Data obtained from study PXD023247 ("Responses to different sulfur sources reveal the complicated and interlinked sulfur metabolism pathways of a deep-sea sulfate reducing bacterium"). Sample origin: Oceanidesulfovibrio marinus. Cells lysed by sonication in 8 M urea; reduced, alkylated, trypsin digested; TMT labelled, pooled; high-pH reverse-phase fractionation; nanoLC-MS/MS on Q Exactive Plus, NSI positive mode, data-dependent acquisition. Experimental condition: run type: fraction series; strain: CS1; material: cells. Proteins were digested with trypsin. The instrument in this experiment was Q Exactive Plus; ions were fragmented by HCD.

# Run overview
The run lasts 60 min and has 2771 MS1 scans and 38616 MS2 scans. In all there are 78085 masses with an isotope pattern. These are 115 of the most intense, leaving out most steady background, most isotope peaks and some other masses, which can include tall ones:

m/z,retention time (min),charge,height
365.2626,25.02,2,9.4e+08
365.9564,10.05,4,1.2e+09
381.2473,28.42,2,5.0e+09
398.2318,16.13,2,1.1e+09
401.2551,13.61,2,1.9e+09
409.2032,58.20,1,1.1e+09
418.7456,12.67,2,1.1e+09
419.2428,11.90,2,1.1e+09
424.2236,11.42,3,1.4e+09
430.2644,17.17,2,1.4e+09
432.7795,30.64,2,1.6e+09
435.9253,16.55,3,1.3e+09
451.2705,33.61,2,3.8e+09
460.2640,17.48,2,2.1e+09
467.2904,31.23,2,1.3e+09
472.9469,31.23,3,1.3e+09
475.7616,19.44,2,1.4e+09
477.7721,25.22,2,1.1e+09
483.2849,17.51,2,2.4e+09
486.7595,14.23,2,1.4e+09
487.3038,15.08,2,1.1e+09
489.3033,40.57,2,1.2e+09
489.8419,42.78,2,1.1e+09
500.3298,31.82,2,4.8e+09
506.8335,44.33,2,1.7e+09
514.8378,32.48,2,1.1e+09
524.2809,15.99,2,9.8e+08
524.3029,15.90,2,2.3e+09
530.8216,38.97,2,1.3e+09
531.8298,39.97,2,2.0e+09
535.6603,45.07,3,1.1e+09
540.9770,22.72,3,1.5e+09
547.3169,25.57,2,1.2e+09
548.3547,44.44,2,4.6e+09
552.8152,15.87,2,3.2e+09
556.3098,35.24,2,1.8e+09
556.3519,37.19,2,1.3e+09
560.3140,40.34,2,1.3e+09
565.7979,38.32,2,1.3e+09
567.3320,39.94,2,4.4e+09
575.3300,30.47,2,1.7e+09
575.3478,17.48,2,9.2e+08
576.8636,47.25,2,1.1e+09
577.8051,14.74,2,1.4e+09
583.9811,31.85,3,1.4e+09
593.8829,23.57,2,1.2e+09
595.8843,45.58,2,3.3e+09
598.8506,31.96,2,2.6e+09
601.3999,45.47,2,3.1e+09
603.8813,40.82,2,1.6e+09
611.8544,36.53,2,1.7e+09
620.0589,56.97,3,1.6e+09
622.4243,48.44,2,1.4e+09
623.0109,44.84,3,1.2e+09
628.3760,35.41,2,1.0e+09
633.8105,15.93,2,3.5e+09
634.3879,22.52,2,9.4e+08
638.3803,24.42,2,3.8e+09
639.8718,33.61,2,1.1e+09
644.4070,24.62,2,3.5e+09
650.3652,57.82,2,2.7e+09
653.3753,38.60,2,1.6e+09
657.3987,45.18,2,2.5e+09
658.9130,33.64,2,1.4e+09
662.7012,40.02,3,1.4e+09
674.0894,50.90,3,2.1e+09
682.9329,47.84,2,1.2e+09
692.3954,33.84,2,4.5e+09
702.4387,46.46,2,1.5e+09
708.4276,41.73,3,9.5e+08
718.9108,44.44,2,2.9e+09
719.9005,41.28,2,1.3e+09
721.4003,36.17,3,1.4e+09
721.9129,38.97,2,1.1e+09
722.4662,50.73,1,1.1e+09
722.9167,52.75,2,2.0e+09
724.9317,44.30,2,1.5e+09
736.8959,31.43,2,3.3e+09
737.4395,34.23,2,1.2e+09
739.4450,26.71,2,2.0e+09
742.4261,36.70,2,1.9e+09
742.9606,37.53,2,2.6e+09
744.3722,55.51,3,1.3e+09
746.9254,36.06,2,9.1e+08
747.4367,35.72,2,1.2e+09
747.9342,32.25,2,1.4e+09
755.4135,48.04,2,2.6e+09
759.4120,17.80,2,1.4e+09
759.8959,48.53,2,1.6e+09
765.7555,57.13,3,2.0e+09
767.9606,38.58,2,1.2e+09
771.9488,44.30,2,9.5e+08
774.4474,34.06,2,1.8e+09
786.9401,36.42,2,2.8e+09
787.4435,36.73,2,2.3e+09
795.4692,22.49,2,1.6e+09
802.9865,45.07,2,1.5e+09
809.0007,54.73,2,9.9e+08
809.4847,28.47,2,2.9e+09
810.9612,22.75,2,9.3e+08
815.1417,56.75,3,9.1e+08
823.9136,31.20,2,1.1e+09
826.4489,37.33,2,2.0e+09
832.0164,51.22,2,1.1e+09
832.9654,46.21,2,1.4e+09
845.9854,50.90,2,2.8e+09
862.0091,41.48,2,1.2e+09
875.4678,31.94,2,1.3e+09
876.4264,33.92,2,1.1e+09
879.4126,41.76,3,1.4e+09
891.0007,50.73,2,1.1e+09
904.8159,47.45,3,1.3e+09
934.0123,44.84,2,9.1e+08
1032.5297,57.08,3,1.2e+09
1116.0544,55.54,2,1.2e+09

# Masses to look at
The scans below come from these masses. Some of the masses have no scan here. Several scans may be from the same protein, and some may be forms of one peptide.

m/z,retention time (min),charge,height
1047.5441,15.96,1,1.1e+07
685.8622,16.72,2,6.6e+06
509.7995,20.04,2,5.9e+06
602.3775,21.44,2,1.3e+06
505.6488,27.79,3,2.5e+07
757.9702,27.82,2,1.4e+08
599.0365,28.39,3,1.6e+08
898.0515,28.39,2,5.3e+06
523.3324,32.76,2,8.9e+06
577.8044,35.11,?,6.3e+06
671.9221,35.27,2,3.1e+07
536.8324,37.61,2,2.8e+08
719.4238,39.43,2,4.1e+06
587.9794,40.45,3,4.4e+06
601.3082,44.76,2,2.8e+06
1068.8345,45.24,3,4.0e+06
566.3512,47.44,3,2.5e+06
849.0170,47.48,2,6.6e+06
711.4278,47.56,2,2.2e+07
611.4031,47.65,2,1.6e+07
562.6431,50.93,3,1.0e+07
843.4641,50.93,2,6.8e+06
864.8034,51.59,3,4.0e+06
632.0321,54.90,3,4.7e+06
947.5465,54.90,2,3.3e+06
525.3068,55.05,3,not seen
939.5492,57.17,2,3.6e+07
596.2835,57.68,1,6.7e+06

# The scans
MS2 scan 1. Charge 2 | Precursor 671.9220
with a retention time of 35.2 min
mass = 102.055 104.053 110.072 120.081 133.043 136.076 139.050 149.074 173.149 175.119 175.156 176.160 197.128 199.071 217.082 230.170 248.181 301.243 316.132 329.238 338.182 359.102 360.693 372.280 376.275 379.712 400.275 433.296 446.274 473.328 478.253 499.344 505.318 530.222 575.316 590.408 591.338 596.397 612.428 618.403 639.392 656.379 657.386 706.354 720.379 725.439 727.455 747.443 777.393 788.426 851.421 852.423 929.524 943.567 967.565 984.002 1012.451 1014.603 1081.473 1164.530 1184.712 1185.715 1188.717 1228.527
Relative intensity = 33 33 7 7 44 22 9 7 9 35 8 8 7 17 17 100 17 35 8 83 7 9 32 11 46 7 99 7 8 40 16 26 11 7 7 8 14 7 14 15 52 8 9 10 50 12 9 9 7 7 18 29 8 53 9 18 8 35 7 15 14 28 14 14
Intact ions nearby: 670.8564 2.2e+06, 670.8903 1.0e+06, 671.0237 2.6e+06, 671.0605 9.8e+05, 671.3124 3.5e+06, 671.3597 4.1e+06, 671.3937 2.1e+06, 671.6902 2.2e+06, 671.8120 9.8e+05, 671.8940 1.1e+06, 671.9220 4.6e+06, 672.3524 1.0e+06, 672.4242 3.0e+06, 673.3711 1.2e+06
Ion assignments: 376.275 y1, 505.318 y2, 618.403 y3, 747.443 y4, 943.567 y6, 1014.603 y7, 329.238 b1, 400.275 b2, 596.397 b4, 725.439 b5, 967.565 b7, 301.243 a1, 372.280 a2, 102.055 imm E, 230.170 cleaved tag
Proposed peptide: (+229.16)-VAPVELEK(+229.16) - 0.99
From: DNA-binding response regulator (DQK91_18170, A0A6P1ZCJ0)

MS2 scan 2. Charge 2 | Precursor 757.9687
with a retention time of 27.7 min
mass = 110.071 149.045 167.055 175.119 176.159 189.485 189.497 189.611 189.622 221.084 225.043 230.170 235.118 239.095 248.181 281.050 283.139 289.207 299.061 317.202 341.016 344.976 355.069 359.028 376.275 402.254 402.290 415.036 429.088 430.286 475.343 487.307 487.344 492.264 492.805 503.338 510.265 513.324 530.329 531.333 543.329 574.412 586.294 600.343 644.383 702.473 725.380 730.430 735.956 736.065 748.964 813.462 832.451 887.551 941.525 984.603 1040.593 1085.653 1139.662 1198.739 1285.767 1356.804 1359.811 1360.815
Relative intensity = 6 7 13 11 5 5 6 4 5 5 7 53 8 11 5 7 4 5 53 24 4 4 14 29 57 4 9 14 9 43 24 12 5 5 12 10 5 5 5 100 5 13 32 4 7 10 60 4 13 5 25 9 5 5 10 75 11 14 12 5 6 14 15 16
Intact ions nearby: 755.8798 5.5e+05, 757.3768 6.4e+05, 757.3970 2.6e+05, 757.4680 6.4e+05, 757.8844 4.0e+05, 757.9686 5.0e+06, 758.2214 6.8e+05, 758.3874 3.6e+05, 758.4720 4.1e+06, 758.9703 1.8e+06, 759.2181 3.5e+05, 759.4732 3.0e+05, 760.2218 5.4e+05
Ion assignments: 376.275 y1, 475.343 y2, 574.412 y3, 702.473 y4, 887.551 y6, 984.603 y7, 492.805 y7²⁺, 1085.653 y8, 543.329 y8²⁺, 1198.739 y9, 317.202 b1, 430.286 b2, 531.333 b3, 813.462 b6, 941.525 b7, 1040.593 b8, 1139.662 b9, 513.324 b3-H2O, 289.207 a1, 402.290 a2, 503.338 a3, 748.964 p-H2O²⁺, 283.139 PGQ internal, 510.265 PGQQV internal, 230.170 cleaved tag
Proposed peptide: (+229.16)-SLTPGQQVVK(+229.16) - 0.99
From: Signal recognition particle protein (ffh, A0A6P1ZKA0)

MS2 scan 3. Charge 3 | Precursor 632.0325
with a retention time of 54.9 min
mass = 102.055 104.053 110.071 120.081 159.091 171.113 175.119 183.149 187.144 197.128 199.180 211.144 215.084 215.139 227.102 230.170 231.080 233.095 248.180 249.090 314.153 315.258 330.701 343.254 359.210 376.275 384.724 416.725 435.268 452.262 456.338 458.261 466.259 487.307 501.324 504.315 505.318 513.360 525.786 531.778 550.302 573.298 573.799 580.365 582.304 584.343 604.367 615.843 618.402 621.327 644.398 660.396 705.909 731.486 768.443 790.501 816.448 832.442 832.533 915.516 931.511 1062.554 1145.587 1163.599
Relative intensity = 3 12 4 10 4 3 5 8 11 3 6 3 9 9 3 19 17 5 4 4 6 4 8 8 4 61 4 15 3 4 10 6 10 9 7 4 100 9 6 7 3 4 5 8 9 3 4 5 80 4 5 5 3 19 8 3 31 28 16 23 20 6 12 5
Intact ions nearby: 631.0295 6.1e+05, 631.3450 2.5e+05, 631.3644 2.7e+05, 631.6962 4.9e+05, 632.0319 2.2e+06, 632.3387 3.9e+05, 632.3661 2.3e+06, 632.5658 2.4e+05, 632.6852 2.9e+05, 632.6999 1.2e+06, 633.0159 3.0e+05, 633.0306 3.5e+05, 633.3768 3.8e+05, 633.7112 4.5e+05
Ion assignments: 376.275 y1, 505.318 y2, 618.402 y3, 731.486 y4, 832.533 y5, 343.254 b1, 456.338 b2, 513.360 b3, 660.396 b4, 832.442 b6, 931.511 b7, 1062.554 b8, 1163.599 b9, 487.307 y2-H2O, 768.443 b6-CH4SO, 1145.587 b9-H2O, 315.258 a1, 171.113 LG internal, 187.144 TL-CO internal, 197.128 TL-H2O internal, 215.084 MT-H2O internal, 215.139 TL internal, 233.095 MT internal, 102.055 imm E, 104.053 imm M, 230.170 cleaved tag
Proposed peptide: (+229.16)-ILGM(+15.99)GDVMTLIEK(+229.16) - 0.99
From: Signal recognition particle protein (ffh, A0A6P1ZKA0)

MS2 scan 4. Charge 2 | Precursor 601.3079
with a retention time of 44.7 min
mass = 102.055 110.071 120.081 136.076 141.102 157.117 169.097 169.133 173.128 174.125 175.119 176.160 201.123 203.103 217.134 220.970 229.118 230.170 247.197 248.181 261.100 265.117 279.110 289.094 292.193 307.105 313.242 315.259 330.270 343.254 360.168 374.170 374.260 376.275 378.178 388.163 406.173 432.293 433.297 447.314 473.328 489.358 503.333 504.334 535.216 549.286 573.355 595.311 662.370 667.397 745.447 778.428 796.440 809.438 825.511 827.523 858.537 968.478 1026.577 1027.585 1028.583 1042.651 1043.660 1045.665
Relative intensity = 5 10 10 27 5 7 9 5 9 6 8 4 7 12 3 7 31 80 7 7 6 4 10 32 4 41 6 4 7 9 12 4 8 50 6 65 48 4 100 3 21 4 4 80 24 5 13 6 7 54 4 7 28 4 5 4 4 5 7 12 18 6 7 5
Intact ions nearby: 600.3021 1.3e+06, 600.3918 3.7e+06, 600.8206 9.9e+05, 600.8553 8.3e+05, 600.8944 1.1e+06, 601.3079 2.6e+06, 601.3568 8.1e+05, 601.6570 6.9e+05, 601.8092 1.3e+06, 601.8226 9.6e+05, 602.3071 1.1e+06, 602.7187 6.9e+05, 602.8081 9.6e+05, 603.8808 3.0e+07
Ion assignments: none
Proposed peptide: unknown

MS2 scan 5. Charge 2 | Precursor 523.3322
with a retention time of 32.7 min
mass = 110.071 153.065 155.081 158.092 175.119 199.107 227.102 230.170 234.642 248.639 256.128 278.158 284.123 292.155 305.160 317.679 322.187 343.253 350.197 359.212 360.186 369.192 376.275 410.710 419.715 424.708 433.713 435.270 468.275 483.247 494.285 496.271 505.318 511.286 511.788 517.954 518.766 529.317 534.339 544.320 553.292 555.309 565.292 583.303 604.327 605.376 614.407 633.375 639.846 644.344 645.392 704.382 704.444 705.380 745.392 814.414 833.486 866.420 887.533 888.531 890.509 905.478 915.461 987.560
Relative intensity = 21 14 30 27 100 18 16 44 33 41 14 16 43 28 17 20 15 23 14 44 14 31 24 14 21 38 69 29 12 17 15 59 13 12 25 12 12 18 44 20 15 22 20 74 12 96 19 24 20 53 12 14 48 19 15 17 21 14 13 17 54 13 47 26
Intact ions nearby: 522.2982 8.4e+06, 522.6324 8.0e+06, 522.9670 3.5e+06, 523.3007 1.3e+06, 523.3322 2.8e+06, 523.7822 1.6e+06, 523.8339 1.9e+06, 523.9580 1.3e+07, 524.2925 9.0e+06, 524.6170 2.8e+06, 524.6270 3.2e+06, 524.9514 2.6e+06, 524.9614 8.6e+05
Ion assignments: 175.119 y1, 614.407 b4, 158.092 y1-NH3, 230.170 cleaved tag
Proposed peptide: (+229.16)-AISLIGSR - 0.50 or other - 0.50
From: HDOD domain-containing protein (DQK91_12115, A0A6P1ZFJ6), if the peptide is right
Likely co-fragmented peptide: (+229.16)-EHSPGEVAVLFR (3+), giving 322.187 y2, 435.270 y3, 496.271 b2, 534.339 y4, 583.303 b3, 605.376 y5, 704.444 y6, 833.486 y7, 866.420 b6, 890.509 y8, 987.560 y9

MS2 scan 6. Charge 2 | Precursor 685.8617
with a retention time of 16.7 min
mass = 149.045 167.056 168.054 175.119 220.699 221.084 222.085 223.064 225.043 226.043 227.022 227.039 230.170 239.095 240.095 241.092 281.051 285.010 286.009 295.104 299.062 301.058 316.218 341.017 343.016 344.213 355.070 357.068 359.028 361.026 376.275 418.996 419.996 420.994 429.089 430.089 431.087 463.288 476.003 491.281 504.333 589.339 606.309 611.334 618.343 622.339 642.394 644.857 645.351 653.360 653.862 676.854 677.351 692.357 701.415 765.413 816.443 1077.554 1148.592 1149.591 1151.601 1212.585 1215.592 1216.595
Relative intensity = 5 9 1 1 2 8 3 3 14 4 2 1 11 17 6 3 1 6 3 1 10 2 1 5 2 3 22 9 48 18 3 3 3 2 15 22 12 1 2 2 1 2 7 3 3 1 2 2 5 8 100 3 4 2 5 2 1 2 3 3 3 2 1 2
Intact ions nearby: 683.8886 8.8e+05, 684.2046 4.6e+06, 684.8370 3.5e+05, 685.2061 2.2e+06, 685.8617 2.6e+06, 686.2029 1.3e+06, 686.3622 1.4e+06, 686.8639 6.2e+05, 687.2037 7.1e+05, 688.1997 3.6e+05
Ion assignments: 376.275 y1, 504.333 y2, 765.413 y4, 344.213 b1, 491.281 b2, 606.309 b3, 701.415 y4-CH4SO, 816.443 y5-CH4SO, 316.218 a1, 463.288 a2, 653.862 p-CH4SO²⁺, 676.854 p-H2O²⁺, 677.351 p-NH3²⁺, 230.170 cleaved tag
Proposed peptide: (+229.16)-NFDNM(+15.99)QK(+229.16) - 0.90
From: Signal recognition particle protein (ffh, A0A6P1ZKA0)

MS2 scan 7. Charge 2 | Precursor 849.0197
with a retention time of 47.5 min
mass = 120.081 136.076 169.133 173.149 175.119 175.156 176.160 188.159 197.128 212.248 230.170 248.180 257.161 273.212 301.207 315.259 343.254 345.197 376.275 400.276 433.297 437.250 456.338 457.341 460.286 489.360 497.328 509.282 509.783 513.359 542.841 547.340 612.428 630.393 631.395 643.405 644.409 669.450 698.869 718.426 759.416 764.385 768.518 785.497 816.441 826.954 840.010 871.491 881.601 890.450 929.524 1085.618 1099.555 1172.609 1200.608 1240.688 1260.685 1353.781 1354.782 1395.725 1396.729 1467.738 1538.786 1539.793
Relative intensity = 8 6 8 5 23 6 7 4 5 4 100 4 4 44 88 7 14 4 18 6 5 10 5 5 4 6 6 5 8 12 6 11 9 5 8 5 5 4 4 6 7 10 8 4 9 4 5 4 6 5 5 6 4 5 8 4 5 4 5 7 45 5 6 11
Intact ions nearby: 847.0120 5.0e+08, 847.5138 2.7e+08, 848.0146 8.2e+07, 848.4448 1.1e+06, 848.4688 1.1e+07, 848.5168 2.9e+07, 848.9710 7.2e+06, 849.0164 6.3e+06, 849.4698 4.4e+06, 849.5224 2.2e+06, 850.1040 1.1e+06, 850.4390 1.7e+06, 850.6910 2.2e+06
Ion assignments: 376.275 y1, 433.297 y2, 547.340 y4, 759.416 y6, 816.441 y7, 929.524 y8, 1085.618 y10, 400.276 b2, 513.359 b3, 612.428 b4, 669.450 b5, 768.518 b6, 881.601 b7, 840.010 p-H2O²⁺, 230.170 cleaved tag
Proposed peptide: (+229.16)-GLLVGVIGPN(+0.98)GGGK(+229.16) - 0.55 or (+229.16)-LGLVGVIGPN(+0.98)GGGK(+229.16) - 0.40
From: Metal ABC transporter ATP-binding protein (E8L03_07575, A0ABX6NKR7), if the peptide is right

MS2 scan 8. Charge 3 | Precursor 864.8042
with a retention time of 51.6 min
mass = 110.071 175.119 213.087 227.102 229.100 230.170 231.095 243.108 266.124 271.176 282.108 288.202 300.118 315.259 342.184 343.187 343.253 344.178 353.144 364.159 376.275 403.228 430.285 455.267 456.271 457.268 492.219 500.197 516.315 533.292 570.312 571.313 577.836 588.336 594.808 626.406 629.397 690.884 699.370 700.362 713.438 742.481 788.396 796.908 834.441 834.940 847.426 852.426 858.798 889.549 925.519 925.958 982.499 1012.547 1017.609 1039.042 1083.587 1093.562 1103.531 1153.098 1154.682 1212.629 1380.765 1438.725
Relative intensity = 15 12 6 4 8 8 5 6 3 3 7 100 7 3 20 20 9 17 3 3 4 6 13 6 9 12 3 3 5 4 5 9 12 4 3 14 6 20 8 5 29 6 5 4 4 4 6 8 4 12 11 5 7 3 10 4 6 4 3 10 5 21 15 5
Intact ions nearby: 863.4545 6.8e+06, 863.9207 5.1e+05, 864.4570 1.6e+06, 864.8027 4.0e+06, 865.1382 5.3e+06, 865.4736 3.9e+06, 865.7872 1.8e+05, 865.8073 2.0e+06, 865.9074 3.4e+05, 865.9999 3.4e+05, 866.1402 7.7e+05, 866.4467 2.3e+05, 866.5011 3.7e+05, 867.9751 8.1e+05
Ion assignments: 175.119 y1, 288.202 y2, 403.228 y3, 516.315 y4, 629.397 y5, 742.481 y6, 889.549 y7, 1017.609 y8, 577.836 y9²⁺, 1380.765 y11, 690.884 y11²⁺, 834.441 y14²⁺, 343.253 b1, 430.285 b2, 626.406 b4, 713.438 b5, 925.519 b7, 1012.547 b8, 1083.587 b9, 1212.629 b10, 1438.725 b12, 788.396 b13²⁺, 852.426 b14²⁺, 925.958 b15²⁺, 982.499 b16²⁺, 1039.042 b17²⁺, 1153.098 b19²⁺, 271.176 y2-NH3, 315.259 a1, 858.798 p-H2O³⁺, 213.087 PD internal, 227.102 EP internal, 266.124 HQ internal, 282.108 SPD-H2O internal, 300.118 SPD internal, 364.159 PEH internal, 492.219 PEHQ internal, 500.197 PDSAE internal, 110.071 imm H, 230.170 cleaved tag, 834.940 y14²⁺ M+1
Proposed peptide: (+229.16)-LSPVSPDSAEPEHQFLLIDLR - 0.99
From: DUF814 domain-containing protein (E8L03_06360, A0ABX6ND91)

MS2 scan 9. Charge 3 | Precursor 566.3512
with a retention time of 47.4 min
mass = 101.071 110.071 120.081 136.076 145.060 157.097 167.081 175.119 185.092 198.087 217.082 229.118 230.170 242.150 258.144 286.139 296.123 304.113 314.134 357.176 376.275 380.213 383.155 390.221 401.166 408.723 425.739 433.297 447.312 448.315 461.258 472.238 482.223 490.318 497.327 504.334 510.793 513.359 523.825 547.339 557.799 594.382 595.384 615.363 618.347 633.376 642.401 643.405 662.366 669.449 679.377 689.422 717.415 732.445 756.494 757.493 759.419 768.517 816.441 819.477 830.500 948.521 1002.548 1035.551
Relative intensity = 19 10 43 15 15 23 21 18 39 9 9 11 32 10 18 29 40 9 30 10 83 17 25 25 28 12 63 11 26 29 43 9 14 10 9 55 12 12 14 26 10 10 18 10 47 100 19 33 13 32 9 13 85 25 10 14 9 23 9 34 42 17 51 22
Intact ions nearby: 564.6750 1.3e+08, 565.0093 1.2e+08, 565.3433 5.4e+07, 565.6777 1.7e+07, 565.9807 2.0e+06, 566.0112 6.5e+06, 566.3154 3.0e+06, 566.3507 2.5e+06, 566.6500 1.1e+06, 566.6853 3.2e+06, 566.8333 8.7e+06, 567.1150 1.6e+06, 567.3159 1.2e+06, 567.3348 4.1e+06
Ion assignments: 376.275 y1, 433.297 y2, 490.318 y3, 547.339 y4, 662.366 y5, 759.419 y6, 380.213 y6²⁺, 816.441 y7, 408.723 y7²⁺, 513.359 b3, 669.449 b5, 768.517 b6, 230.170 cleaved tag
Proposed peptide: (+229.16)-GLLVGVIGPN(+0.98)GGGK(+229.16) - 0.99
From: Metal ABC transporter ATP-binding protein (E8L03_07575, A0ABX6NKR7)

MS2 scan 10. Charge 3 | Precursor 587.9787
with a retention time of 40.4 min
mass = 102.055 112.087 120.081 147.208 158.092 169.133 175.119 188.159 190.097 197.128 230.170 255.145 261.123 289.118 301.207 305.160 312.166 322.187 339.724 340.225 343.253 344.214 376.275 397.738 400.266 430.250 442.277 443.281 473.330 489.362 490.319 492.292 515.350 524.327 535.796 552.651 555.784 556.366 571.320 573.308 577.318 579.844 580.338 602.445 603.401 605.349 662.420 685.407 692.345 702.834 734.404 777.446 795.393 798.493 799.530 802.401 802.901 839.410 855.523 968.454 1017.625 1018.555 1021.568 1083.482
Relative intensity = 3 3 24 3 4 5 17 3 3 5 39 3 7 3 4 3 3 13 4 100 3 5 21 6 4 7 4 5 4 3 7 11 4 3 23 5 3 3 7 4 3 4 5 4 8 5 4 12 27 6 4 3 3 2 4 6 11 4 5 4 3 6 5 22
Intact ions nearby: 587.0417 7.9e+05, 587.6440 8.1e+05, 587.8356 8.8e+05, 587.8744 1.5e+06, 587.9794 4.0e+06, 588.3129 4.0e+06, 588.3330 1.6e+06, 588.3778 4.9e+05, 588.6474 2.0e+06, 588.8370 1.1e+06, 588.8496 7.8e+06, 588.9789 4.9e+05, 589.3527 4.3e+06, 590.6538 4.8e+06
Ion assignments: 376.275 y1, 340.225 y3²⁺, 397.738 y4²⁺, 535.796 y6²⁺, 301.207 b1, 430.250 b2, 577.318 b3, 692.345 b4, 839.410 b5, 968.454 b6, 1083.482 b7, 515.350 y2-NH3, 662.420 y3-NH3, 777.446 y4-NH3, 102.055 imm E, 112.087 imm R-NH3, 120.081 imm F, 230.170 cleaved tag
Proposed peptide: (+229.16)-AEFDFEDFRK(+229.16) - 0.99
From: Signal recognition particle protein (ffh, A0A6P1ZKA0)
Likely co-fragmented peptide: (+229.16)-NVIELGFR (2+), giving 175.119 y1, 322.187 y2, 443.281 b2, 492.292 y4, 556.366 b3, 685.407 b4, 798.493 b5

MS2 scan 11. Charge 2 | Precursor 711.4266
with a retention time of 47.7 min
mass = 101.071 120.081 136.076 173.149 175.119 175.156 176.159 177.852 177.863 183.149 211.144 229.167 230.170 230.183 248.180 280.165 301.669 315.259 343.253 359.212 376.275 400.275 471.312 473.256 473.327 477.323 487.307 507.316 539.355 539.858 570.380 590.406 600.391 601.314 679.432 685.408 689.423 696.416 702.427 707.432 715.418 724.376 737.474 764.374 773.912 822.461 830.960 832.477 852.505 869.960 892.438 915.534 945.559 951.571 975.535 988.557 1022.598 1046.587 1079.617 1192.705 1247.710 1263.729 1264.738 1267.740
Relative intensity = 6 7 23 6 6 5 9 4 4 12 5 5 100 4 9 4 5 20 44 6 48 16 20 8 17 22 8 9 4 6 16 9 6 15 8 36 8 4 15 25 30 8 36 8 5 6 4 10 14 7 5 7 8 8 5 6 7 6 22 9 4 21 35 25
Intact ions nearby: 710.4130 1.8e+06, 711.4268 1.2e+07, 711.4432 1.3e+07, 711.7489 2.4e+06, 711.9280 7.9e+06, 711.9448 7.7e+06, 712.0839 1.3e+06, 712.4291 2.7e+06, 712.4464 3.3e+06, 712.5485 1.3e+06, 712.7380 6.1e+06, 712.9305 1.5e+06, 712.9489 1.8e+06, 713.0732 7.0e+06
Ion assignments: 376.275 y1, 507.316 y2, 707.432 y4, 822.461 y5, 343.253 b1, 400.275 b2, 487.307 b3, 600.391 b4, 715.418 b5, 915.534 b7, 689.423 y4-H2O, 315.259 a1, 230.170 cleaved tag
Proposed peptide: (+229.16)-LGSLDSLMK(+229.16) - 0.99
From: Signal recognition particle protein (ffh, A0A6P1ZKA0)

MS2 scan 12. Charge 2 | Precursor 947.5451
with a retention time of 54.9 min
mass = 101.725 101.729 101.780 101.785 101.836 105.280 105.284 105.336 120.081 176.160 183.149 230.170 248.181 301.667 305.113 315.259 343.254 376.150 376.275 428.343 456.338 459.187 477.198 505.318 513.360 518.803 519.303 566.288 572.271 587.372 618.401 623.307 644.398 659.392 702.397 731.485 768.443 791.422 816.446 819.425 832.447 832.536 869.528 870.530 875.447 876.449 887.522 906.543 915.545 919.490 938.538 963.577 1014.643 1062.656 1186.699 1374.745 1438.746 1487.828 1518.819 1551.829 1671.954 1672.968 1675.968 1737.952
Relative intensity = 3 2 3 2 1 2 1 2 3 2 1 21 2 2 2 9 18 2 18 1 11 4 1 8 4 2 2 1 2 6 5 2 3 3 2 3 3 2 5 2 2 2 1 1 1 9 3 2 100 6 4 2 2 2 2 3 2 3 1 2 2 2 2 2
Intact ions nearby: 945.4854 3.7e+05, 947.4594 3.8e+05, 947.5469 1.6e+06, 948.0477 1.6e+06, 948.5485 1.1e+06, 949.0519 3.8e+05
The same neutral mass as scan 3, in a different charge state and at about the same time. A modification may sit on another residue here, which would move the fragments between the two sites. Shared peaks include that scan's b1, b2, b3, y1, y2, y3, y4 and y5.
Ion assignments: 376.275 y1, 505.318 y2, 618.401 y3, 731.485 y4, 832.536 y5, 1438.746 y11, 1551.829 y12, 343.254 b1, 456.338 b2, 513.360 b3, 644.398 b4, 816.446 b6, 1518.819 b12, 1014.643 y7-CH4SO, 1374.745 y11-CH4SO, 1487.828 y12-CH4SO, 315.259 a1, 428.343 a2, 915.545 p-CH4SO²⁺, 938.538 p-H2O²⁺, 230.170 cleaved tag
Proposed peptide: (+229.16)-ILGMGDVM(+15.99)TLIEK(+229.16) - 0.65 or (+229.16)-ILGM(+15.99)GDVMTLIEK(+229.16) - 0.35
From: Signal recognition particle protein (ffh, A0A6P1ZKA0)

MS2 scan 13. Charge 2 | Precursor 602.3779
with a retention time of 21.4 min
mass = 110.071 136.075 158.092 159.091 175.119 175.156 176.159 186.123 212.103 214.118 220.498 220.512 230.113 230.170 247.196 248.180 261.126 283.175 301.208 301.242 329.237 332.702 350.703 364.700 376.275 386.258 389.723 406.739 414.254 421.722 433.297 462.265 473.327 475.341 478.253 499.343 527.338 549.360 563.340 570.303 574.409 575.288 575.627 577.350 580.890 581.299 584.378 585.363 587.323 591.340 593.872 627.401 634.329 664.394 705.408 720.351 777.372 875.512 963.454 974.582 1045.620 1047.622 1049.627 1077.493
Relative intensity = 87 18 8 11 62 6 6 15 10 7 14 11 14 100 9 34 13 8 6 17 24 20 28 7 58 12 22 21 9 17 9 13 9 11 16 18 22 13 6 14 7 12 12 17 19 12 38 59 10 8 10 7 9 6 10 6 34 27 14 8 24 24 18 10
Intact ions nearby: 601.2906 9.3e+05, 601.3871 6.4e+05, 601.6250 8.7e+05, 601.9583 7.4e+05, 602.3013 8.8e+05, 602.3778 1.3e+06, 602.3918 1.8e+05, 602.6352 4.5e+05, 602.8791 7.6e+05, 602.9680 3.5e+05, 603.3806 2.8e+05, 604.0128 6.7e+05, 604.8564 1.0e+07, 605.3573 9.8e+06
Ion assignments: 376.275 y1, 433.297 y2, 577.350 y4, 705.408 y5, 875.512 y7, 329.237 b1, 386.258 b2, 499.343 b3, 627.401 b4, 301.242 a1, 230.170 cleaved tag
Proposed peptide: (+229.16)-VGLQGSGK(+229.16) - 0.99
From: Signal recognition particle protein (ffh, A0A6P1ZKA0)

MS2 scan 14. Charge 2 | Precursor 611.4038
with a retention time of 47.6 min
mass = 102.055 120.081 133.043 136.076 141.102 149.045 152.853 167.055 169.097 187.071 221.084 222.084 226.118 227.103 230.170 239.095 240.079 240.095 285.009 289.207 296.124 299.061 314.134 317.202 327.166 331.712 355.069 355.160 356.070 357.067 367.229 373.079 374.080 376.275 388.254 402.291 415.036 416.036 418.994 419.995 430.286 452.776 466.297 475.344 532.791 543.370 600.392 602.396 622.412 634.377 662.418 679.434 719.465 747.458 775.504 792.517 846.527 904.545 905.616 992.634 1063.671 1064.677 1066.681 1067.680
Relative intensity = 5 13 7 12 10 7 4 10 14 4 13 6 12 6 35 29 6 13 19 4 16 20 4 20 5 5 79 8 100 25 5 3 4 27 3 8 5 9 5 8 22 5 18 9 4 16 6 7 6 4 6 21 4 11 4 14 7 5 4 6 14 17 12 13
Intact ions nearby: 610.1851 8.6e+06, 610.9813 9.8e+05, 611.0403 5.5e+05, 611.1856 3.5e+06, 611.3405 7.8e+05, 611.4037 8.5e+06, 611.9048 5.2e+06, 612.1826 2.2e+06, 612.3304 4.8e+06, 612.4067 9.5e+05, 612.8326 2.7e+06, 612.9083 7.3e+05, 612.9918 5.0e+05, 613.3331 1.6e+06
Ion assignments: 376.275 y1, 475.344 y2, 622.412 y3, 679.434 y4, 792.517 y5, 317.202 b1, 430.286 b2, 543.370 b3, 600.392 b4, 747.458 b5, 846.527 b6, 289.207 a1, 402.291 a2, 719.465 a5, 602.396 p-H2O²⁺, 120.081 imm F, 230.170 cleaved tag
Proposed peptide: (+229.16)-SILGFVK(+229.16) - 0.99
From: Metal ABC transporter ATP-binding protein (E8L03_07575, A0ABX6NKR7)

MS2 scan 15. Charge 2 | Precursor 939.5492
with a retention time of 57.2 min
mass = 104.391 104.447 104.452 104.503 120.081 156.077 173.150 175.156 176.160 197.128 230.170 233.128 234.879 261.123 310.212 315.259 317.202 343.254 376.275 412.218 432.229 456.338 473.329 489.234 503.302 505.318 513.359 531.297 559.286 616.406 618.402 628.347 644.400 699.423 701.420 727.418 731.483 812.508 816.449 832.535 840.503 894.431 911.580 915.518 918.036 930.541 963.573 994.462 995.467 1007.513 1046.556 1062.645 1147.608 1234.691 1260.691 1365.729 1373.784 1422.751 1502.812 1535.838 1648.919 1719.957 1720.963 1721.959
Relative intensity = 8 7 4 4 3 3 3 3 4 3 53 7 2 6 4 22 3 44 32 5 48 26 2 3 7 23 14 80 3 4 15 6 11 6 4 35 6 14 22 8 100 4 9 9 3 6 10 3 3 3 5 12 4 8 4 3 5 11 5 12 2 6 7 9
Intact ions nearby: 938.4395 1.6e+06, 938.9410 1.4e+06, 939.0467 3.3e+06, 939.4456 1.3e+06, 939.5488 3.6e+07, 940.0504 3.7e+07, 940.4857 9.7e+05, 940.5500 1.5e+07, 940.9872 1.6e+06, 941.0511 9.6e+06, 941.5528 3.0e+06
Relative to scan 3, this peptide measures about 15.99 Da lighter. Shared peaks include that scan's b1, b2, b3, y1, y2, y3, y4 and y5. Shifted by that mass: scan 3's b4 to 644.400, b6 to 816.449, b7 to 915.518, b8 to 1046.556, b9 to 1147.608.
Ion assignments: 376.275 y1, 505.318 y2, 618.402 y3, 731.483 y4, 832.535 y5, 963.573 y6, 1062.645 y7, 1234.691 y9, 1365.729 y10, 1422.751 y11, 1535.838 y12, 343.254 b1, 456.338 b2, 513.359 b3, 644.400 b4, 701.420 b5, 816.449 b6, 915.518 b7, 1046.556 b8, 1147.608 b9, 1260.691 b10, 1373.784 b11, 1502.812 b12, 315.259 a1, 616.406 a4, 930.541 p-H2O²⁺, 230.170 cleaved tag
Proposed peptide: (+229.16)-ILGMGDVMTLIEK(+229.16) - 0.99
From: Signal recognition particle protein (ffh, A0A6P1ZKA0)

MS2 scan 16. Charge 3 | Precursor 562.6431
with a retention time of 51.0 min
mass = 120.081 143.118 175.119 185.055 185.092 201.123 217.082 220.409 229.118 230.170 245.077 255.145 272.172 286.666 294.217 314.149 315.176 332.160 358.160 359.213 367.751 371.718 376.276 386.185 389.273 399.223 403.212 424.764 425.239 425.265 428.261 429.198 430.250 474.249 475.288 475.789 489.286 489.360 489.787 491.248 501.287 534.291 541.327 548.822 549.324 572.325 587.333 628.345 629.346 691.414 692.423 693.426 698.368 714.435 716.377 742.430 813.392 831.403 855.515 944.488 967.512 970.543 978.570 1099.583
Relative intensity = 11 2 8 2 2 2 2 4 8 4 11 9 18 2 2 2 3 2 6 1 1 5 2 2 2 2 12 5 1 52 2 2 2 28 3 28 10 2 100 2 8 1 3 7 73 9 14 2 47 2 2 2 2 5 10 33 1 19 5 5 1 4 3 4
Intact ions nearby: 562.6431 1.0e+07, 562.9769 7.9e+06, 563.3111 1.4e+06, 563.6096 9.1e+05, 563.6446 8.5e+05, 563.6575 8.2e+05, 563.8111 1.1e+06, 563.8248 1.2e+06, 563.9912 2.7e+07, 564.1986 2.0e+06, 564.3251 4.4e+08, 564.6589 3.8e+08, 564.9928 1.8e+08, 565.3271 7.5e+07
Ion assignments: 175.119 y1, 272.172 y2, 403.212 y3, 474.249 y4, 587.333 y5, 716.377 y6, 831.403 y7, 944.488 y8, 359.213 b1, 430.250 b2, 501.287 b3, 572.325 b4, 629.346 b5, 742.430 b6, 855.515 b7, 970.543 b8, 1099.583 b9, 255.145 y2-NH3, 386.185 y3-NH3, 229.118 y4-NH3²⁺, 698.368 y6-H2O, 813.392 y7-H2O, 714.435 a6, 358.160 LDE internal, 399.223 GLLD internal, 429.198 DELA internal, 230.170 cleaved tag
Proposed peptide: (+229.16)-EAAAGLLDELAMPR - 0.99
From: DUF814 domain-containing protein (E8L03_06360, A0ABX6ND91)

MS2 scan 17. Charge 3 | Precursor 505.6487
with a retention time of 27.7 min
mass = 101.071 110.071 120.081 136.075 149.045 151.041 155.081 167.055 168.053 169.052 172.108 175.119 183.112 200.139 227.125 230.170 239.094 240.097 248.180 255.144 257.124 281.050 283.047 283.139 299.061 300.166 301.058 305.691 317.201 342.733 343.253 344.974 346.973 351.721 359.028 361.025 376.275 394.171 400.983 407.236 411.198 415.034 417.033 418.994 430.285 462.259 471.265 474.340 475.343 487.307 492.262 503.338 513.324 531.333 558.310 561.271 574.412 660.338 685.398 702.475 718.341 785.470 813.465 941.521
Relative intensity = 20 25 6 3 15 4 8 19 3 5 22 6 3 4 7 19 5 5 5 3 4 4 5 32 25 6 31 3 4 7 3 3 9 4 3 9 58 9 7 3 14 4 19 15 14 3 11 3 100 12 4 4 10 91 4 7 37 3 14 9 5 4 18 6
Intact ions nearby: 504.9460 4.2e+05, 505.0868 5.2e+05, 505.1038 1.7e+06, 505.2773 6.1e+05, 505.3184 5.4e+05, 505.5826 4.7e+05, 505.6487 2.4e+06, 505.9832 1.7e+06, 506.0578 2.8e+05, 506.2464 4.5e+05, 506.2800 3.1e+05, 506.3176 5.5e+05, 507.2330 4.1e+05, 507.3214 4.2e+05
The same neutral mass as scan 2, at another charge and at about the same time. Shared peaks include that scan's b2, b3, b6, b7, y1, y2, y3 and y4.
Ion assignments: 376.275 y1, 475.343 y2, 574.412 y3, 702.475 y4, 317.201 b1, 430.285 b2, 531.333 b3, 813.465 b6, 941.521 b7, 513.324 b3-H2O, 503.338 a3, 785.470 a6, 155.081 PG internal, 257.124 QQ internal, 283.139 PGQ internal, 411.198 PGQQ internal, 101.071 imm Q, 230.170 cleaved tag
Proposed peptide: (+229.16)-SLTPGQQVVK(+229.16) - 0.99
From: Signal recognition particle protein (ffh, A0A6P1ZKA0)

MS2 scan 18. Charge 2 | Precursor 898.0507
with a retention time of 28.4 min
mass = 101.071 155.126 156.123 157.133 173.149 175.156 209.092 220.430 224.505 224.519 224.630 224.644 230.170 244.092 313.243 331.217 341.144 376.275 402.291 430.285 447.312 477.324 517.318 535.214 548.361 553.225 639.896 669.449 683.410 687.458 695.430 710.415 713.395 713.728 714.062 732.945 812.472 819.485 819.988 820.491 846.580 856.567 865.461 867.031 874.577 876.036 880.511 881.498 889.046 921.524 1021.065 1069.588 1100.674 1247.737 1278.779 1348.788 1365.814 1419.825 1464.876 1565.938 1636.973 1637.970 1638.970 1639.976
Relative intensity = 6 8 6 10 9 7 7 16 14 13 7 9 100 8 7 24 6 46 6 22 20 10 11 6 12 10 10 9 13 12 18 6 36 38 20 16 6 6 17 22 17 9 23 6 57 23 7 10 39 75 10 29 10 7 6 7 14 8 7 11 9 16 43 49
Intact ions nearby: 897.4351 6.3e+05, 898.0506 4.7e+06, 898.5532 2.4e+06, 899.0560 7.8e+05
Ion assignments: 376.275 y1, 447.312 y2, 548.361 y3, 695.430 y4, 921.524 y6, 1278.779 y7, 639.896 y7²⁺, 1365.814 y8, 683.410 y8²⁺, 1464.876 y9, 732.945 y9²⁺, 331.217 b1, 430.285 b2, 517.318 b3, 874.577 b4, 1100.674 b6, 1247.737 b7, 1348.788 b8, 1419.825 b9, 710.415 b9²⁺, 856.567 b4-H2O, 402.291 a2, 846.580 a4, 889.046 p-H2O²⁺, 230.170 cleaved tag
Proposed peptide: (+229.16)-TVSK(+229.16)PEFTAK(+229.16) - 0.99
From: NADH dehydrogenase FAD-containing subunit (E8L03_01905, A0ABX6NAZ2)

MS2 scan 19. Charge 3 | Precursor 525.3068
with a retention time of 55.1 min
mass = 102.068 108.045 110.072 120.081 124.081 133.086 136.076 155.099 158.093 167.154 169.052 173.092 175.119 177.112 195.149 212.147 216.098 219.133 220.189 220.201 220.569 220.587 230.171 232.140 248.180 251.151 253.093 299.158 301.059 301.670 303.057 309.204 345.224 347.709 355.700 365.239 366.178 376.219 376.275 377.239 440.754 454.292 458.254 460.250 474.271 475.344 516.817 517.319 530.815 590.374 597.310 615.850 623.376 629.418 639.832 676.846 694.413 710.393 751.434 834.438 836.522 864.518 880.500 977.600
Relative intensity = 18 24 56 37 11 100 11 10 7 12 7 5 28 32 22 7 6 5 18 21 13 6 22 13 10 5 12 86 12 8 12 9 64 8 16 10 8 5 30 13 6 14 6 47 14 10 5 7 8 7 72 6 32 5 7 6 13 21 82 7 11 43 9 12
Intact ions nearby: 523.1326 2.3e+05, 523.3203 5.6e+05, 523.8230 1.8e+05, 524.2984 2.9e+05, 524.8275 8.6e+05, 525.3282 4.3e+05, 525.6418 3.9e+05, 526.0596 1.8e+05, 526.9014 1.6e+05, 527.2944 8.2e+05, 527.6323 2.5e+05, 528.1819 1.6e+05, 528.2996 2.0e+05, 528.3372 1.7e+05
Ion assignments: 175.119 y1, 232.140 y2, 345.224 y3, 460.250 y4, 597.310 y5, 299.158 y5²⁺, 710.393 y6, 355.700 y6²⁺, 880.500 y8, 440.754 y8²⁺, 377.239 b1, 623.376 b3, 694.413 b4, 751.434 b5, 864.518 b6, 977.600 b7, 158.093 y1-NH3, 836.522 a6, 251.151 IH internal, 253.093 HD internal, 366.178 IHD internal, 110.072 imm H, 120.081 imm F, 230.171 cleaved tag
Proposed peptide: (+229.16)-FFVAGLIHDIGR - 0.50 or (+229.16)-FFVAGLLHDIGR - 0.50
From: HDOD domain-containing protein (DQK91_12115, A0A6P1ZFJ6)

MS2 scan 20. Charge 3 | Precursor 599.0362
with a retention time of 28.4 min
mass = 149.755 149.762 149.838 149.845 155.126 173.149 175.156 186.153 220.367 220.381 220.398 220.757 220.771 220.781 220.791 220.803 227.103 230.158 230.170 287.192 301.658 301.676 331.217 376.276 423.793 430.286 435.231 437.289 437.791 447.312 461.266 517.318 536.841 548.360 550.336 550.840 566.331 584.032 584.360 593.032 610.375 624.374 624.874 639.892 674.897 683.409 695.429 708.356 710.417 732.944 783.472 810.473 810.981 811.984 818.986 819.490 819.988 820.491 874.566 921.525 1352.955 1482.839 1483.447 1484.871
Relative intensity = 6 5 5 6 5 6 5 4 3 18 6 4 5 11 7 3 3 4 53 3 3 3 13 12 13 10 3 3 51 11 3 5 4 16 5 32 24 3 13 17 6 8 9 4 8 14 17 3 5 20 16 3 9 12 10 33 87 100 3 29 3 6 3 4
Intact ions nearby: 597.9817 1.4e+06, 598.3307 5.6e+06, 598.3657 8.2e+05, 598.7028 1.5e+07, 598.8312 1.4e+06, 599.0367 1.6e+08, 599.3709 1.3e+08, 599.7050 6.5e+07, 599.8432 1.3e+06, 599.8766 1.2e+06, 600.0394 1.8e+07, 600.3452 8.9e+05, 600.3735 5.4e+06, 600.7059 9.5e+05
The same neutral mass as scan 18, in a different charge state and at about the same time. Recurring here: scan 18's y1, y2, y3, y4, y6, y7²⁺, y8²⁺ and y9²⁺.
Ion assignments: 376.276 y1, 447.312 y2, 548.360 y3, 695.429 y4, 921.525 y6, 461.266 y6²⁺, 639.892 y7²⁺, 683.409 y8²⁺, 732.944 y9²⁺, 331.217 b1, 430.286 b2, 517.318 b3, 437.791 b4²⁺, 550.840 b6²⁺, 624.374 b7²⁺, 674.897 b8²⁺, 710.417 b9²⁺, 593.032 p-H2O³⁺, 584.360 K(+229.16)PE internal, 230.170 cleaved tag, 624.874 b7²⁺ M+1
Proposed peptide: (+229.16)-TVSK(+229.16)PEFTAK(+229.16) - 0.99
From: NADH dehydrogenase FAD-containing subunit (E8L03_01905, A0ABX6NAZ2)

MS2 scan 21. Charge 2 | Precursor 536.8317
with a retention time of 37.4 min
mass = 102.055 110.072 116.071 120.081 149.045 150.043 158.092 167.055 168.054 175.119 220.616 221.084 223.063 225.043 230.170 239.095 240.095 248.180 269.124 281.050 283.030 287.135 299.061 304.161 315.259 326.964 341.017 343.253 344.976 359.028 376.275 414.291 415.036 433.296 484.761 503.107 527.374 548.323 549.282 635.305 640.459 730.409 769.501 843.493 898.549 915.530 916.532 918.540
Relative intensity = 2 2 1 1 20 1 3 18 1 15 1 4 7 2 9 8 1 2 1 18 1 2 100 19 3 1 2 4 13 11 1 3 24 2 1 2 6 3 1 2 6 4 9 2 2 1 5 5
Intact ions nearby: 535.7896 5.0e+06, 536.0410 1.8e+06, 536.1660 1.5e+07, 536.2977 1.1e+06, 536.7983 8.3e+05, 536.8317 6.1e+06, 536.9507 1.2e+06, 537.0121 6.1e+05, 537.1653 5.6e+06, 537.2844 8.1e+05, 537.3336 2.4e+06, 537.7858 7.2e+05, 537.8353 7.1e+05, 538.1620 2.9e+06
Ion assignments: 175.119 y1, 304.161 y2, 730.409 y6, 343.253 b1, 414.291 b2, 527.374 b3, 640.459 b4, 769.501 b5, 898.549 b6, 158.092 y1-NH3, 287.135 y2-NH3, 315.259 a1, 102.055 imm E, 230.170 cleaved tag
Proposed peptide: (+229.16)-IALLEER - 0.70 or (+229.16)-IAILEER - 0.30
From: NADH dehydrogenase FAD-containing subunit (E8L03_01905, A0ABX6NAZ2)

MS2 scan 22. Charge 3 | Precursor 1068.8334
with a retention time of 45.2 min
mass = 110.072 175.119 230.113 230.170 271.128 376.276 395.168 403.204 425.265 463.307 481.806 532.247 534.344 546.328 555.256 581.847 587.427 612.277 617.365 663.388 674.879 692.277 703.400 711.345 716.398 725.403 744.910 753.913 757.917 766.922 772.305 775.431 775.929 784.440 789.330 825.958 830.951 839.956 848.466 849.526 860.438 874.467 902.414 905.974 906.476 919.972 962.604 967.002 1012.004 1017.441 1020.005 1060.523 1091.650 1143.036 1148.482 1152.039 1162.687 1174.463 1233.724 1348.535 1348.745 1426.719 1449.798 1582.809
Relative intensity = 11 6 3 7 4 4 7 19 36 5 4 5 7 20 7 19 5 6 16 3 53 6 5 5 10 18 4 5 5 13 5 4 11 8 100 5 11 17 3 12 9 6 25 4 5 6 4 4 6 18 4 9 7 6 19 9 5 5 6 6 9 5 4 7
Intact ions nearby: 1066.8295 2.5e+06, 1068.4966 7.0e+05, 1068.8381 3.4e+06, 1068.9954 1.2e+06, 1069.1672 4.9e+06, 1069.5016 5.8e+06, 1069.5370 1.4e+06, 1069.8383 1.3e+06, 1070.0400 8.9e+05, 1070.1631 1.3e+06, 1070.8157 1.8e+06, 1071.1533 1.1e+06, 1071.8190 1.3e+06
Ion assignments: none
Proposed peptide: no confident match

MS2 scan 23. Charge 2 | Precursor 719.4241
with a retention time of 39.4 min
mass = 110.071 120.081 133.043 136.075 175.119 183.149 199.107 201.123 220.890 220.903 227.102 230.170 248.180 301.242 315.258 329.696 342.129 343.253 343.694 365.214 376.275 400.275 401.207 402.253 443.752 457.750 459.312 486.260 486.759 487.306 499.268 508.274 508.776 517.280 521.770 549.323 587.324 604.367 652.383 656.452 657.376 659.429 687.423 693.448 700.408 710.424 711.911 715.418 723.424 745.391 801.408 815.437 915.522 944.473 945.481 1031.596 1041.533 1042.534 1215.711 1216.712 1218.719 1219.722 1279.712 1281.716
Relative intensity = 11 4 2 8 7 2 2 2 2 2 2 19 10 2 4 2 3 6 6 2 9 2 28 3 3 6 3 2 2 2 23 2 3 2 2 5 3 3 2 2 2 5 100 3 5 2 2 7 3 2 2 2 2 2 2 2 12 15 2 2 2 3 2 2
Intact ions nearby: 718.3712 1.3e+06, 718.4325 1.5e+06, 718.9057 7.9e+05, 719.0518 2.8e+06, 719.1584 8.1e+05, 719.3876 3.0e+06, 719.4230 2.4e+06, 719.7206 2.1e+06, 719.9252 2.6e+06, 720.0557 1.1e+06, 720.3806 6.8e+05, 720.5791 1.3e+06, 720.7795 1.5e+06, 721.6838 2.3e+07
Compared with scan 11, the neutral mass is about 15.99 Da heavier. Shared peaks include that scan's b1, b2, b3, b5 and y1. Moved by the same mass: that scan's y4 to 723.424.
Ion assignments: 376.275 y1, 723.424 y4, 343.253 b1, 400.275 b2, 487.306 b3, 715.418 b5, 659.429 y4-CH4SO, 1031.596 y8-CH4SO, 315.258 a1, 459.312 a3, 687.423 a5, 230.170 cleaved tag
Proposed peptide: (+229.16)-LGSLDSLM(+15.99)K(+229.16) - 0.90
From: Signal recognition particle protein (ffh, A0A6P1ZKA0)

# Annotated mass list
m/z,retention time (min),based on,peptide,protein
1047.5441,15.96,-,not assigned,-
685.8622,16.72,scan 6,(+229.16)-NFDNM(+15.99)QK(+229.16),ffh
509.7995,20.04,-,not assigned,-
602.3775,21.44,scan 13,(+229.16)-VGLQGSGK(+229.16),ffh
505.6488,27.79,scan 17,(+229.16)-SLTPGQQVVK(+229.16),ffh
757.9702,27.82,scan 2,(+229.16)-SLTPGQQVVK(+229.16),ffh
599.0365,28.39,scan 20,(+229.16)-TVSK(+229.16)PEFTAK(+229.16),NADH dehydrogenase FAD-containing subunit (A0ABX6NAZ2)
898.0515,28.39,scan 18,(+229.16)-TVSK(+229.16)PEFTAK(+229.16),NADH dehydrogenase FAD-containing subunit (A0ABX6NAZ2)
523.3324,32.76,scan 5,(+229.16)-AISLIGSR (only a guess),"HDOD domain-containing protein (A0A6P1ZFJ6), if the peptide is right"
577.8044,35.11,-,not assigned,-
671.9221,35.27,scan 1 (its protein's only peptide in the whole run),(+229.16)-VAPVELEK(+229.16),DNA-binding response regulator (A0A6P1ZCJ0) (rests on one peptide)
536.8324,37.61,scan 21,(+229.16)-IALLEER (I or L uncertain),NADH dehydrogenase FAD-containing subunit (A0ABX6NAZ2)
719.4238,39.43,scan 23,(+229.16)-LGSLDSLM(+15.99)K(+229.16),ffh
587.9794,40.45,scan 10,(+229.16)-AEFDFEDFRK(+229.16),ffh
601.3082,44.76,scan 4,not assigned,-
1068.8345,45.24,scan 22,not assigned,-
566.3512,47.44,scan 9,(+229.16)-GLLVGVIGPN(+0.98)GGGK(+229.16),Metal ABC transporter ATP-binding protein (A0ABX6NKR7)
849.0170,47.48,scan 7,(+229.16)-GLLVGVIGPN(+0.98)GGGK(+229.16) (uncertain),"Metal ABC transporter ATP-binding protein (A0ABX6NKR7), if the peptide is right"
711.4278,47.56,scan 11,(+229.16)-LGSLDSLMK(+229.16),ffh
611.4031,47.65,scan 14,(+229.16)-SILGFVK(+229.16),Metal ABC transporter ATP-binding protein (A0ABX6NKR7)
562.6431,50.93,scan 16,(+229.16)-EAAAGLLDELAMPR,DUF814 domain-containing protein (A0ABX6ND91)
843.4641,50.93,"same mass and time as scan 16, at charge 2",(+229.16)-EAAAGLLDELAMPR,DUF814 domain-containing protein (A0ABX6ND91)
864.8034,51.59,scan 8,(+229.16)-LSPVSPDSAEPEHQFLLIDLR,DUF814 domain-containing protein (A0ABX6ND91)
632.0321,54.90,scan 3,(+229.16)-ILGM(+15.99)GDVMTLIEK(+229.16),ffh
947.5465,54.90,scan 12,(+229.16)-ILGMGDVM(+15.99)TLIEK(+229.16) (site uncertain),ffh
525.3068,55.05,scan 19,(+229.16)-FFVAGLIHDIGR (I or L uncertain),HDOD domain-containing protein (A0A6P1ZFJ6)
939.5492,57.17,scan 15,(+229.16)-ILGMGDVMTLIEK(+229.16),ffh
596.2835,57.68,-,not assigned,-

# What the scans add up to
- Scans 2, 3, 6, 10, 11, 12, 13, 15, 17 and 23: 6 peptides of Signal recognition particle protein (ffh, A0A6P1ZKA0). These scans cover residues 67-76, 106-113, 294-306, 326-335, 343-351 and 419-425 of its 506 residues.
- Scans 8 and 16: 2 peptides of DUF814 domain-containing protein (E8L03_06360, A0ABX6ND91). These scans cover residues 127-147 and 211-224 of its 539 residues.
- Scans 9 and 14: 2 peptides of Metal ABC transporter ATP-binding protein (E8L03_07575, A0ABX6NKR7). These scans cover residues 33-46 and 52-58 of its 261 residues. Scan 7 may belong here too.
- Scans 18, 20 and 21: 2 peptides of NADH dehydrogenase FAD-containing subunit (E8L03_01905, A0ABX6NAZ2). These scans cover residues 13-19 and 79-88 of its 186 residues.